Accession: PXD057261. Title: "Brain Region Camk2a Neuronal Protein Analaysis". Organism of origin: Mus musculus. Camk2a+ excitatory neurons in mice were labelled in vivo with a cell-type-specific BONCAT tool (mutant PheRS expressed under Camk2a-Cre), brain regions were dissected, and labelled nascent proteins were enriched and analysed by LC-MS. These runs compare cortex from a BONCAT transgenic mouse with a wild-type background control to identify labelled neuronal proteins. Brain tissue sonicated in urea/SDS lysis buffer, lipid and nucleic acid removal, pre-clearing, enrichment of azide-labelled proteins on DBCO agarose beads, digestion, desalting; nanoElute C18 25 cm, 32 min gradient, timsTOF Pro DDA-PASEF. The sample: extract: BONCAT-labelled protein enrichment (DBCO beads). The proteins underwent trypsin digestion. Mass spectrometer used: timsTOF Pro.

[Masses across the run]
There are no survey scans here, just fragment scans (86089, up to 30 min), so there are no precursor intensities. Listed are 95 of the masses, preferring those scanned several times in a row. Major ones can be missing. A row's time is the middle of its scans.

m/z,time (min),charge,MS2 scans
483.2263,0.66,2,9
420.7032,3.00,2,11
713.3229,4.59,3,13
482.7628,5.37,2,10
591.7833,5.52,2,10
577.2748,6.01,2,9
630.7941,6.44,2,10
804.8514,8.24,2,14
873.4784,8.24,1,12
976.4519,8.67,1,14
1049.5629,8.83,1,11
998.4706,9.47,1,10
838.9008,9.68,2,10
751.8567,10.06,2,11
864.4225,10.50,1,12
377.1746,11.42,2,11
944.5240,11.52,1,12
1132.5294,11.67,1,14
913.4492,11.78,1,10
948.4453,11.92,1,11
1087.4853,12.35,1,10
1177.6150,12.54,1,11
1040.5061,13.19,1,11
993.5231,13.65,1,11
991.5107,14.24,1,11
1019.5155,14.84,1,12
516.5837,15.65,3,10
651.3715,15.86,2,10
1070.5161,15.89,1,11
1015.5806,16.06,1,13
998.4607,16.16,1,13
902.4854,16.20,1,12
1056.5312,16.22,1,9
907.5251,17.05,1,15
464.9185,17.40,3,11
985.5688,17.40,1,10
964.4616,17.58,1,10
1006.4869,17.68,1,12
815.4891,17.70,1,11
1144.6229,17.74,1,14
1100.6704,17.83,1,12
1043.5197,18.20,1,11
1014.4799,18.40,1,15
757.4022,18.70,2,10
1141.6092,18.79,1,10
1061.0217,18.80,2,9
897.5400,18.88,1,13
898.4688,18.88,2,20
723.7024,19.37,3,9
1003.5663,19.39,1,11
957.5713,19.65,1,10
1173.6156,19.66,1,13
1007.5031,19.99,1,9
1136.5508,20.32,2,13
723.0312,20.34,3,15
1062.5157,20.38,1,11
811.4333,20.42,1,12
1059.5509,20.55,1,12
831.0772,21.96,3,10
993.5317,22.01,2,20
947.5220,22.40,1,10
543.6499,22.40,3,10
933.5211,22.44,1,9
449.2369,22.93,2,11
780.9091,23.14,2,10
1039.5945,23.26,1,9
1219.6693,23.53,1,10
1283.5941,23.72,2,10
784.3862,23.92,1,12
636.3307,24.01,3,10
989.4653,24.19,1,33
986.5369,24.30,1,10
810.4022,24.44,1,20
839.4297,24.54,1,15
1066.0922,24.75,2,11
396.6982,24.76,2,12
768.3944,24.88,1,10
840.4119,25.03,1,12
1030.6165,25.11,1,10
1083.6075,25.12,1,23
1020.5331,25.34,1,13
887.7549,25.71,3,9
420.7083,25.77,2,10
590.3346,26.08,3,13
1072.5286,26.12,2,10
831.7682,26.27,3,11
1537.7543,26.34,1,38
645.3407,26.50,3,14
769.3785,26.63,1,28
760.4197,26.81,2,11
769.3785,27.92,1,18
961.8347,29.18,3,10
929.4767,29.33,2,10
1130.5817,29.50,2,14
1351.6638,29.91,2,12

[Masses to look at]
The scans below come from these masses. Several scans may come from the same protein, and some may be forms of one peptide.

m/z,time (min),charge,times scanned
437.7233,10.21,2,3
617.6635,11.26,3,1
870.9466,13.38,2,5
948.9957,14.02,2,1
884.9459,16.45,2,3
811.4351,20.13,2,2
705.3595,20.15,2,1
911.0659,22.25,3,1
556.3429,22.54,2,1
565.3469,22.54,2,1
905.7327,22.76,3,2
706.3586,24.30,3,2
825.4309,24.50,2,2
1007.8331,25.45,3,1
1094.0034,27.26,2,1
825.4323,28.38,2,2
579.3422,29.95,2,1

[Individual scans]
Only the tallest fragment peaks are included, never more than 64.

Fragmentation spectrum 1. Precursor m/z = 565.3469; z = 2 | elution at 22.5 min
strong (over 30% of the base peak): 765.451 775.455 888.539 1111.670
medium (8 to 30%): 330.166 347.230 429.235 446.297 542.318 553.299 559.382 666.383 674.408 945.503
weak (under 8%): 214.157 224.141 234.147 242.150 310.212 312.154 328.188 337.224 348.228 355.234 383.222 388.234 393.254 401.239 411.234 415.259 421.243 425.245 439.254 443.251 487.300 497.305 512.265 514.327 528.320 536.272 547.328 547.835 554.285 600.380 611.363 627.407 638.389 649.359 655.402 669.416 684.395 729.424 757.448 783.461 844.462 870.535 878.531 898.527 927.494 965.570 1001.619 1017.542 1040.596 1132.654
Explained peaks: 234.147 = y2 +SK, 347.230 = y3 +I, 446.297 = y4 +V, 559.382 = y5 +L, 674.408 = y6 +D, 775.455 = y7 +T, 388.234 = y7++, 888.539 = y8 +I, 1001.619 = y9 +L, 242.150 = b2 +QL, 355.234 = b3 +I, 684.395 = b6 +TDL, 783.461 = b7 +V, 757.448 = y7-H2O, 870.535 = y8-H2O, 224.141 = b2-H2O, 337.224 = b3-H2O, 439.254 = b4-NH3, 553.299 = b5-H2O, 554.285 = b5-NH3, 666.383 = b6-H2O, 765.451 = b7-H2O, 878.531 = b8-H2O, 965.570 = b9-H2O, 214.157 = a2, 312.154 = int. ITD-H2O, 328.188 = int. DLV, 330.166 = int. ITD, 429.235 = int. TDLV, 443.251 = int. LITD
Best hit: QLITDLVISK 99%

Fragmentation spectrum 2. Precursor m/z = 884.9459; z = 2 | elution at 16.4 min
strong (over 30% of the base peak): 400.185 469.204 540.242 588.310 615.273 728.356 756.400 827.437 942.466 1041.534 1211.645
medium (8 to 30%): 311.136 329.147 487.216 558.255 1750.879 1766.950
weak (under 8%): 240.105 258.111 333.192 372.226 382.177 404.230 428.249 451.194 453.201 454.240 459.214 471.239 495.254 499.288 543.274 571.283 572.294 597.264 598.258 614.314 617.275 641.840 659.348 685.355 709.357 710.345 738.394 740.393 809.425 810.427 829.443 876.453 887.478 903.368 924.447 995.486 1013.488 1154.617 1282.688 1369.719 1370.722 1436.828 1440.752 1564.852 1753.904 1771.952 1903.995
Explained peaks: 333.192 = y3 +ASR, 404.230 = y4 +A, 588.310 = y6 +PS, 659.348 = y7 +A, 756.400 = y8 +P, 1041.534 = y11 +VDA, 1154.617 = y12 +L, 1211.645 = y13 +G, 1282.688 = y14 +A, 641.840 = y14++, 1369.719 = y15 +S, 685.355 = y15++, 1440.752 = y16 +A, 258.111 = b2 +(+27.99)-QT, 329.147 = b3 +A, 400.185 = b4 +A, 487.216 = b5 +S, 558.255 = b6 +A, 615.273 = b7 +G, 728.356 = b8 +L, 827.437 = b9 +V, 942.466 = b10 +D, 1013.488 = b11 +A, 571.283 = y6-NH3, 738.394 = y8-H2O, 311.136 = b3-H2O, 382.177 = b4-H2O, 469.204 = b5-H2O, 540.242 = b6-H2O, 597.264 = b7-H2O, 598.258 = b7-NH3, 710.345 = b8-H2O, 809.425 = b9-H2O, 924.447 = b10-H2O, 995.486 = b11-H2O, 1370.722 = y15 isotope
Best hit: (+27.99)-QTAASAGLVDAPAPSAASR 90%

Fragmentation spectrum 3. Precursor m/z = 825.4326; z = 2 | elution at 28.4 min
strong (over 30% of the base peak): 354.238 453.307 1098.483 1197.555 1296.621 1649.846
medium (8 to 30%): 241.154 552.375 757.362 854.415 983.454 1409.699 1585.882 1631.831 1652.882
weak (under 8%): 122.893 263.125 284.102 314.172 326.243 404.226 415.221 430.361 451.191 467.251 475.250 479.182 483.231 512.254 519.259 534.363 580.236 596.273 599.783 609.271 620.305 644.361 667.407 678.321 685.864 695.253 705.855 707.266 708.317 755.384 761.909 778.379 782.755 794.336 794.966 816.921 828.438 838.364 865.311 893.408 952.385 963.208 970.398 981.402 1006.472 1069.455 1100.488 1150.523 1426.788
Explained peaks: 404.226 = y3 +WAK, 519.259 = y4 +D, 620.305 = y5 +T, 757.362 = y6 +H, 854.415 = y7 +P, 983.454 = y8 +E, 1098.483 = y9 +D, 1197.555 = y10 +V, 1296.621 = y11 +V, 1409.699 = y12 +L, 241.154 = b2 +(+27.99)-VL, 354.238 = b3 +L, 453.307 = b4 +V, 552.375 = b5 +V, 667.407 = b6 +D, 483.231 = y8-H2O++, 534.363 = b5-H2O, 326.243 = a3, 816.921 = p-NH3++, 1649.846 = p, 314.172 = int. VVD, 451.191 = int. PHTD
Best hit: (+27.99)-VLLVVDEPHTDWAK 90%

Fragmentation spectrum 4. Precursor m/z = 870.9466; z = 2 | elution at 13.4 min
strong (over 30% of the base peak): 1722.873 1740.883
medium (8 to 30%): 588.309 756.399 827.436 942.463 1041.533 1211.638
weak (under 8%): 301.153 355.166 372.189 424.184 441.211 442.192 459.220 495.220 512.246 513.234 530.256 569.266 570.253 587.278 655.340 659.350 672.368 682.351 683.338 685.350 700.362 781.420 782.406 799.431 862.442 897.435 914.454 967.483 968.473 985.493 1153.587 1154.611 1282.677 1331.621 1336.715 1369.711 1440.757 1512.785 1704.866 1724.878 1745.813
Against scan 2, the neutral mass is about 28.00 Da lighter. Recurring here: that scan's y8, y11, y12, y13, y14, y15, y15++ and y16. Moved by the same mass: that scan's b3 to 301.153, b4 to 372.189, b5 to 459.220, b6 to 530.256, b7 to 587.278.
Explained peaks: 588.309 = y6, 659.350 = y7 +A, 756.399 = y8 +P, 827.436 = y9 +A, 942.463 = y10 +D, 1041.533 = y11 +V, 1154.611 = y12 +L, 1211.638 = y13 +G, 1282.677 = y14 +A, 1369.711 = y15 +S, 685.350 = y15++, 1440.757 = y16 +A, 301.153 = b3 +QTA, 372.189 = b4 +A, 459.220 = b5 +S, 530.256 = b6 +A, 587.278 = b7 +G, 700.362 = b8 +L, 799.431 = b9 +V, 914.454 = b10 +D, 985.493 = b11 +A, 1153.587 = b13 +PA, 441.211 = b5-H2O, 442.192 = b5-NH3, 512.246 = b6-H2O, 513.234 = b6-NH3, 569.266 = b7-H2O, 570.253 = b7-NH3, 682.351 = b8-H2O, 683.338 = b8-NH3, 781.420 = b9-H2O, 782.406 = b9-NH3, 897.435 = b10-NH3, 967.483 = b11-H2O, 968.473 = b11-NH3, 672.368 = a8, 862.442 = p-NH3++, 1740.883 = p
Best hit: QTAASAGLVDAPAPSAASR 99%

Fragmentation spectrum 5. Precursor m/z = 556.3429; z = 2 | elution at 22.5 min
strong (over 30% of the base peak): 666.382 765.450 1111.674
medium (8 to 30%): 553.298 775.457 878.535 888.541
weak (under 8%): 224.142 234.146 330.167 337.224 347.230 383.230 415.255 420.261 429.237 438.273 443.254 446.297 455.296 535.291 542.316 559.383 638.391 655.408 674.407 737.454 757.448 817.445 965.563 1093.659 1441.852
Explained peaks: no assignments
Best hit: no peptide assigned

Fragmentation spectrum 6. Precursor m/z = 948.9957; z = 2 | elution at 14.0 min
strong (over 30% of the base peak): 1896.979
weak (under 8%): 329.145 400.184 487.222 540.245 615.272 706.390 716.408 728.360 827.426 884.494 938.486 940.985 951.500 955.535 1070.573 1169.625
Explained peaks: 716.408 = y7, 884.494 = y9 +PA, 955.535 = y10 +A, 1070.573 = y11 +D, 1169.625 = y12 +V, 329.145 = b3 +(+27.99)-QTA, 400.184 = b4 +A, 487.222 = b5 +S, 615.272 = b7 +AG, 728.360 = b8 +L, 827.426 = b9 +V, 540.245 = b6-H2O, 1896.979 = p
Best hit: (+27.99)-QTAASAGLVDAPAPSAASRK 40%; alternatively none of these 60%

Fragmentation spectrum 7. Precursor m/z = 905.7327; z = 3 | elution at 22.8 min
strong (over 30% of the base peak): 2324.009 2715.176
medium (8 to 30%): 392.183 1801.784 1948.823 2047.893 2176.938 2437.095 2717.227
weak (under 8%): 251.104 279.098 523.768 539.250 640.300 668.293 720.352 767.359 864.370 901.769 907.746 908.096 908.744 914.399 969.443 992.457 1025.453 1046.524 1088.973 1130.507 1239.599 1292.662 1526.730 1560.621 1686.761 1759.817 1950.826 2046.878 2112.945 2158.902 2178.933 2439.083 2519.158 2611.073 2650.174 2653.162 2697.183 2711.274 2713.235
Explained peaks: 969.443 = y8, 1292.662 = y11 +PLI, 720.352 = y12++ +M(+15.99), 1526.730 = y13 +S, 1686.761 = y14 +C(+57.02), 1801.784 = y15 +D, 1948.823 = y16 +M(+15.99), 2047.893 = y17 +V, 2176.938 = y18 +E, 1088.973 = y18++, 2324.009 = y19 +F, 2437.095 = y20 +I, 279.098 = b2 +DY, 392.183 = b3 +I, 539.250 = b4 +F, 668.293 = b5 +E, 767.359 = b6 +V, 914.399 = b7 +M(+15.99), 2112.945 = y18-CH4SO, 251.104 = a2, 640.300 = a5, 2715.176 = p
Best hit: DYIFEVM(+15.99)DC(+57.02)SM(+15.99)PLIGEHQVEDR 99%

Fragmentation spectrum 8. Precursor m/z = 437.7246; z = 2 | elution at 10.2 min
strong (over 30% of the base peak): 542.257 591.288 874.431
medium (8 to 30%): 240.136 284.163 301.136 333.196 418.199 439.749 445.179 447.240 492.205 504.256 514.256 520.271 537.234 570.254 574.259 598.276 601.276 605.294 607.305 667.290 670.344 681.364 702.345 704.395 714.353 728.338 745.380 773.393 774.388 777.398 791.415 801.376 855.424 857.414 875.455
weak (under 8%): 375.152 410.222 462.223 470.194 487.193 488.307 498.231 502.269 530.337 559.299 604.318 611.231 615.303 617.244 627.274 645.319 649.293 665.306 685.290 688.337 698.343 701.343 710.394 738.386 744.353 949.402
Explained peaks: 333.196 = y2 +WK, 447.240 = y3 +N, 504.256 = y4 +G, 591.288 = y5 +S, 791.415 = y7 +SI, 284.163 = b3 +T(-18.01)SI, 542.257 = b6 +SGN, 728.338 = b7 +W, 574.259 = y5-NH3, 773.393 = y7-H2O, 774.388 = y7-NH3
Best hit: T(-18.01)SISGNWK 65%; alternatively TS(-18.01)ISGNWK 25%

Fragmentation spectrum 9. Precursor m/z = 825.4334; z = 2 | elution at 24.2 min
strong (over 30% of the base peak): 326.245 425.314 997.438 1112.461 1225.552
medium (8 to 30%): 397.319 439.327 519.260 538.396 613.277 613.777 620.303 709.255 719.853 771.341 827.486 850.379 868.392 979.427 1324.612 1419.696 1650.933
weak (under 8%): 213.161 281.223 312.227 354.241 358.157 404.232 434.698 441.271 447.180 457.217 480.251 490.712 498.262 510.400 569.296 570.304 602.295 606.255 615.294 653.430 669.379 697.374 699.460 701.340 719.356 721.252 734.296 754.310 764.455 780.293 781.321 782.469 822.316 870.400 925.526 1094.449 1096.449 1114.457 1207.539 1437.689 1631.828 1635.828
Explained peaks: no assignments
Best hit: no peptide assigned

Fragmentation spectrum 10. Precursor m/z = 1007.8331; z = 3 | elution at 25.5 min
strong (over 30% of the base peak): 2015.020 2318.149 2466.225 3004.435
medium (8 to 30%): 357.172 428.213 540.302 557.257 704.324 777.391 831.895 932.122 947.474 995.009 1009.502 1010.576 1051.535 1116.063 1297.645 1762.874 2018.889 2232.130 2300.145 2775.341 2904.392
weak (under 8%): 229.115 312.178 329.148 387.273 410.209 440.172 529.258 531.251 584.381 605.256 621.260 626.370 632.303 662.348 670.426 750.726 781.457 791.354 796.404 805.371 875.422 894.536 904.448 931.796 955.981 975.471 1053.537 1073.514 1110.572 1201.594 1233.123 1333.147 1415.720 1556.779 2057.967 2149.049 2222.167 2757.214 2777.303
Explained peaks: 387.273 = y3 +VLR, 777.391 = y6 +DM(+15.99)Q, 1110.572 = y9 +YAV, 831.895 = y15++, 995.009 = y18++ +NLV, 1051.535 = y19++ +L, 1116.063 = y20++ +E, 2318.149 = y21 +S, 1233.123 = y22++ +F, 1297.645 = y23++ +E, 1333.147 = y24++ +A, 229.115 = b2 +VE, 357.172 = b3 +Q, 428.213 = b4 +A, 557.257 = b5 +E, 704.324 = b6 +F, 791.354 = b7 +S, 1073.514 = b20++, 2300.145 = y21-H2O, 2775.341 = y25-H2O, 2904.392 = y26-H2O, 410.209 = b4-H2O, 2057.967 = b19-NH3, 529.258 = a5, 329.148 = int. EQA
Best hit: VEQAEFSELNLVAHADGTYAVDM(+15.99)QVLR 99%

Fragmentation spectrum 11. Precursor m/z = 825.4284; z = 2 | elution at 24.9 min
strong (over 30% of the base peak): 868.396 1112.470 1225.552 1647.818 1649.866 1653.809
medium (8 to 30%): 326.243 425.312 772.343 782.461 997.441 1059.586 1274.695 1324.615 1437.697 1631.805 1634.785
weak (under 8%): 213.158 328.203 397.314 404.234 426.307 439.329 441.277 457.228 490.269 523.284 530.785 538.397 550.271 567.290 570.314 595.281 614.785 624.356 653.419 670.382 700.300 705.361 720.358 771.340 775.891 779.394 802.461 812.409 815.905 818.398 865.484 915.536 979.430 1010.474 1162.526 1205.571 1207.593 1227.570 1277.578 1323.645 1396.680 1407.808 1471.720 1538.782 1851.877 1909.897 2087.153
Explained peaks: no assignments
Best hit: unknown

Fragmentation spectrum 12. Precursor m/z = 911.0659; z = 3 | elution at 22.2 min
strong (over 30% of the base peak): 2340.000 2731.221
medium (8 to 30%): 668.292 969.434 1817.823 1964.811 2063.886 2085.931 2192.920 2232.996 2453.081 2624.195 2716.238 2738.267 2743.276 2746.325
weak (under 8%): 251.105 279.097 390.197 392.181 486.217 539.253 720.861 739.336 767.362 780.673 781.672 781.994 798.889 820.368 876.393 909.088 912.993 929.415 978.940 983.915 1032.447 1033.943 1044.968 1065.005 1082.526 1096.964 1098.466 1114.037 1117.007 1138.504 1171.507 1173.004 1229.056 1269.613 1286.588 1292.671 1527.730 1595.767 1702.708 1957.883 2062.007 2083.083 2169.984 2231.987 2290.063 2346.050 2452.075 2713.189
Explained peaks: 969.434 = y8, 1082.526 = y9 +I, 1292.671 = y11 +PL, 1964.811 = y16, 2063.886 = y17 +V, 1032.447 = y17++, 2192.920 = y18 +E, 1096.964 = y18++, 2340.000 = y19 +F, 780.673 = y19+++, 2453.081 = y20 +I, 279.097 = b2 +DY, 392.181 = b3 +I, 539.253 = b4 +F, 668.292 = b5 +E, 767.362 = b6 +V, 1098.466 = b18-H2O++, 251.105 = a2
Best hit: DYIFEVM(+31.99)DC(+57.02)SM(+15.99)PLIGEHQVEDR 35%; alternatively none of these 65%

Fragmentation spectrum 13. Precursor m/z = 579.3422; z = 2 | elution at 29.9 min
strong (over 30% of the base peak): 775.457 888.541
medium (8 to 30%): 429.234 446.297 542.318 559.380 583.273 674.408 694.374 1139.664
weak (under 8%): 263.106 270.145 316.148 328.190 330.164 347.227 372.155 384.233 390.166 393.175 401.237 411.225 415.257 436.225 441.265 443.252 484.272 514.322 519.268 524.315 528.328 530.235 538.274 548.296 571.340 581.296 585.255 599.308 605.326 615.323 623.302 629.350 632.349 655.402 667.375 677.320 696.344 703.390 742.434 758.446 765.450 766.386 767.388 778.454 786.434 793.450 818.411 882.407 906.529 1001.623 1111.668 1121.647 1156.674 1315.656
Relative to scan 1, this peptide measures about 27.99 Da heavier. The peaks in common include scan 1's y3, y4, y5, y6, y7, y8 and y9. Shifted by that mass: scan 1's b2 to 270.145.
Explained peaks: 347.227 = y3 +ISK, 446.297 = y4 +V, 559.380 = y5 +L, 674.408 = y6 +D, 775.457 = y7 +T, 888.541 = y8 +I, 1001.623 = y9 +L, 270.145 = b2 +(+27.99)-QL, 484.272 = b4 +IT, 599.308 = b5 +D, 581.296 = b5-H2O, 694.374 = b6-H2O, 793.450 = b7-H2O, 906.529 = b8-H2O, 330.164 = int. ITD, 429.234 = int. TDLV, 443.252 = int. LITD
Best hit: (+27.99)-QLITDLVISK 85%; alternatively none of these 15%

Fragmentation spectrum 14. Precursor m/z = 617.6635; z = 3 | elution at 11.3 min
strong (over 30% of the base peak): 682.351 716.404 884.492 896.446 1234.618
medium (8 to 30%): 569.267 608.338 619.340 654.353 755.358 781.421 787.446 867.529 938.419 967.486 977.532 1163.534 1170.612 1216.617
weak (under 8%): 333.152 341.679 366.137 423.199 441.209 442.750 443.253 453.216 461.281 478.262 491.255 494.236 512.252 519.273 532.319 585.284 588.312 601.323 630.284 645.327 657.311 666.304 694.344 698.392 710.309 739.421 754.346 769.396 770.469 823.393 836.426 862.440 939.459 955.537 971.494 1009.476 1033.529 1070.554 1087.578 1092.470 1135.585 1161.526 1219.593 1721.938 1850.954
Explained peaks: 461.281 = y4, 532.319 = y5 +A, 619.340 = y6 +S, 716.404 = y7 +P, 787.446 = y8 +A, 884.492 = y9 +P, 442.750 = y9++, 955.537 = y10 +A, 478.262 = y10++, 1070.554 = y11 +D, 441.209 = b5, 512.252 = b6 +A, 569.267 = b7 +G, 682.351 = b8 +L, 781.421 = b9 +V, 896.446 = b10 +D, 967.486 = b11 +A, 1135.585 = b13 +PA, 698.392 = y7-H2O, 423.199 = b5-H2O, 494.236 = b6-H2O, 654.353 = a8
Best hit: QT(-18.01)AASAGLVDAPAPSAASRK 50%; alternatively QTAAS(-18.01)AGLVDAPAPSAASRK 35%; alternatively none of these 15%

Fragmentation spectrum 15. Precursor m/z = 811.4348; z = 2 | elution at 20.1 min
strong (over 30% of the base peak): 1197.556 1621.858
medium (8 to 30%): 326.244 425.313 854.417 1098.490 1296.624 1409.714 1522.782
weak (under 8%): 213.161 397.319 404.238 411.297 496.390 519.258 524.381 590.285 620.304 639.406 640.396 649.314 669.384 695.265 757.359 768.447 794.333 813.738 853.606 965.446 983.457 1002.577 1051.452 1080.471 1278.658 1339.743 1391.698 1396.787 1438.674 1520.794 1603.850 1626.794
Relative to scan 3, the neutral mass is about 28.00 Da lighter. Recurring here: that scan's y5, y6, y7, y8, y9, y10, y11 and y12. Moved by the same mass: that scan's b2 to 213.161, b3 to 326.244, b4 to 425.313, b5 to 524.381, b6 to 639.406.
Explained peaks: 519.258 = y4, 620.304 = y5 +T, 757.359 = y6 +H, 854.417 = y7 +P, 983.457 = y8 +E, 1098.490 = y9 +D, 1197.556 = y10 +V, 1296.624 = y11 +V, 1409.714 = y12 +L, 1522.782 = y13 +L, 213.161 = b2 +VL, 326.244 = b3 +L, 425.313 = b4 +V, 524.381 = b5 +V, 639.406 = b6 +D, 768.447 = b7 +E, 1002.577 = b9 +PH, 965.446 = y8-H2O, 1080.471 = y9-H2O, 590.285 = y10-H2O++, 1391.698 = y12-H2O, 397.319 = a4, 496.390 = a5, 1621.858 = p
Best hit: VLLVVDEPHTDWAK 99%

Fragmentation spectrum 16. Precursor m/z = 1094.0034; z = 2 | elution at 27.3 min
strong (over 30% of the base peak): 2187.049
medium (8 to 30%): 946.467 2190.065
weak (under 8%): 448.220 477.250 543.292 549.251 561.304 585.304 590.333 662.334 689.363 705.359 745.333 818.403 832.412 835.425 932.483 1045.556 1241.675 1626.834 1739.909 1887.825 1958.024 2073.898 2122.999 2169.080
Explained peaks: 477.250 = y4, 590.333 = y5 +I, 705.359 = y6 +D, 932.483 = y9 +GGL, 1887.825 = y17, 2073.898 = y18 +W, 585.304 = b5, 745.333 = b6 +C(+57.02)
Best hit: LWVDAC(+57.02)SEM(+15.99)FGGLDIC(+57.02)AVK 90%
Probable co-eluting peptide: ASAFALQEQPVVNAVIDDATK, charge 2, m/z 1094.08; its peaks: 448.220 = b5, 549.251 = y5, 561.304 = b6, 662.334 = y6, 689.363 = b7, 818.403 = b8, 946.467 = b9, 1045.556 = y10, 1241.675 = y12, 1626.834 = y15, 1739.909 = y16, 1958.024 = y18

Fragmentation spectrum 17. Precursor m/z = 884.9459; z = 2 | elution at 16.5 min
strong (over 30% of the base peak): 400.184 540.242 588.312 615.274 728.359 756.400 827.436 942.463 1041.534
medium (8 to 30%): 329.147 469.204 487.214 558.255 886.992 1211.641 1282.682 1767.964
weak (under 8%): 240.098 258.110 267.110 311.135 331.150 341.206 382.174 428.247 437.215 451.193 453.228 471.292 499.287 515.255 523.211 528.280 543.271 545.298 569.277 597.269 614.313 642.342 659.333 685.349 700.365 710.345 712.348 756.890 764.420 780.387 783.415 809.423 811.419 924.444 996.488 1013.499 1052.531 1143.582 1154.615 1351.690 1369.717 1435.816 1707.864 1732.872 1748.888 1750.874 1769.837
The same precursor as scan 2 and at about the same time. Shared peaks include that scan's y6, y8, y11, y12, y13, y14, y15 and y15++.
Explained peaks: 588.312 = y6, 756.400 = y8 +PA, 1041.534 = y11 +VDA, 1154.615 = y12 +L, 1211.641 = y13 +G, 1282.682 = y14 +A, 1369.717 = y15 +S, 685.349 = y15++, 258.110 = b2 +(+27.99)-QT, 329.147 = b3 +A, 400.184 = b4 +A, 487.214 = b5 +S, 558.255 = b6 +A, 615.274 = b7 +G, 728.359 = b8 +L, 827.436 = b9 +V, 942.463 = b10 +D, 1013.499 = b11 +A, 1351.690 = y15-H2O, 240.098 = b2-H2O, 311.135 = b3-H2O, 382.174 = b4-H2O, 469.204 = b5-H2O, 540.242 = b6-H2O, 597.269 = b7-H2O, 710.345 = b8-H2O, 809.423 = b9-H2O, 924.444 = b10-H2O, 700.365 = a8
Best hit: (+27.99)-QTAASAGLVDAPAPSAASR 90%

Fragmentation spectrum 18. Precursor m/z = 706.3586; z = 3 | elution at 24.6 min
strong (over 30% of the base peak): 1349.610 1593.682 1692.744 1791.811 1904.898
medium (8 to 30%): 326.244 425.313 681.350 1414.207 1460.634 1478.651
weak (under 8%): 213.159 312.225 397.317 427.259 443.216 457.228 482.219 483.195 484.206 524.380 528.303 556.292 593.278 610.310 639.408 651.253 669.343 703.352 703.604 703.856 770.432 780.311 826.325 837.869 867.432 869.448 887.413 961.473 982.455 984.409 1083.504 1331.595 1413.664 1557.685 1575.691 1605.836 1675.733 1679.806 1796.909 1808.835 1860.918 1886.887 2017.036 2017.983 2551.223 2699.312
Explained peaks: no assignments
Best hit: no reliable match

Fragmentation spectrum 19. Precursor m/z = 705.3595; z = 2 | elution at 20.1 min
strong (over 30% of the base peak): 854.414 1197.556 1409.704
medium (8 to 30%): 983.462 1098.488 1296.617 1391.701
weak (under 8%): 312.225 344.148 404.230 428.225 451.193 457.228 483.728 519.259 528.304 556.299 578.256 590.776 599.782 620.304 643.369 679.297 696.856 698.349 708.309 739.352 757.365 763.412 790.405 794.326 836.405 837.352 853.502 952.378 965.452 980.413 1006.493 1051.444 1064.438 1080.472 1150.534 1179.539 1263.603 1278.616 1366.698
Compared with scan 15, the neutral mass is about 212.15 Da lighter. Shared peaks include scan 15's y4, y5, y6, y7, y8, y9, y10 and y11. Moved by the same mass: that scan's b5 to 312.225 (b3 here), b7 to 556.299 (b5 here).
Explained peaks: 404.230 = y3 +WAK, 519.259 = y4 +D, 620.304 = y5 +T, 757.365 = y6 +H, 854.414 = y7 +P, 983.462 = y8 +E, 1098.488 = y9 +D, 1197.556 = y10 +V, 1296.617 = y11 +V, 312.225 = b3 +LVV, 556.299 = b5 +DE, 790.405 = b7 +PH, 1006.493 = b9 +TD, 1263.603 = b11 +WA, 739.352 = y6-H2O, 836.405 = y7-H2O, 965.452 = y8-H2O, 1080.472 = y9-H2O, 1179.539 = y10-H2O, 590.776 = y10-NH3++, 1278.616 = y11-H2O, 528.304 = a5, 1409.704 = p, 344.148 = int. VDE, 451.193 = int. PHTD, 708.309 = int. PHTDWA
Best hit: LVVDEPHTDWAK 99%

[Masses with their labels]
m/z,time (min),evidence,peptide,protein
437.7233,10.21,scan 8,T(-18.01)SISGNWK (site uncertain),Syn2 (or a close relative)
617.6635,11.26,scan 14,QT(-18.01)AASAGLVDAPAPSAASRK (site uncertain),Syn2
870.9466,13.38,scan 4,QTAASAGLVDAPAPSAASR,Syn2
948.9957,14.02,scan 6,(+27.99)-QTAASAGLVDAPAPSAASRK (only a guess),"Syn2, if the peptide is right"
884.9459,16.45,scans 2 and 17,(+27.99)-QTAASAGLVDAPAPSAASR,Syn2
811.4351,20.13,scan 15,VLLVVDEPHTDWAK,Syn2
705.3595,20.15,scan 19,LVVDEPHTDWAK,Syn2
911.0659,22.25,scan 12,DYIFEVM(+31.99)DC(+57.02)SM(+15.99)PLIGEHQVEDR (only a guess),"Syn2, if the peptide is right"
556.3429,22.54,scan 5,unknown,-
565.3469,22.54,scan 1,QLITDLVISK,Syn2
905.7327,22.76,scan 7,DYIFEVM(+15.99)DC(+57.02)SM(+15.99)PLIGEHQVEDR,Syn2
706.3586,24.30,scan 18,unknown,-
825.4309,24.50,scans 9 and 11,unknown,-
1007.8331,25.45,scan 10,VEQAEFSELNLVAHADGTYAVDM(+15.99)QVLR,Syn2
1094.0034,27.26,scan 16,LWVDAC(+57.02)SEM(+15.99)FGGLDIC(+57.02)AVK,Syn2
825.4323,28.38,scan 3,(+27.99)-VLLVVDEPHTDWAK,Syn2
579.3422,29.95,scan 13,(+27.99)-QLITDLVISK,Syn2

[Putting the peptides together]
- Scans 1, 2, 3, 4, 7, 8, 10, 13, 14, 15, 16, 17 and 19: 9 peptides of Synapsin-2 (Syn2, Q64332). These scans cover residues 94-113, 116-129, 144-170, 330-337, 356-374 and 383-414 of its 586 residues. 1 of the peptides could also come from a close relative. Scans 6 and 12 may belong here too.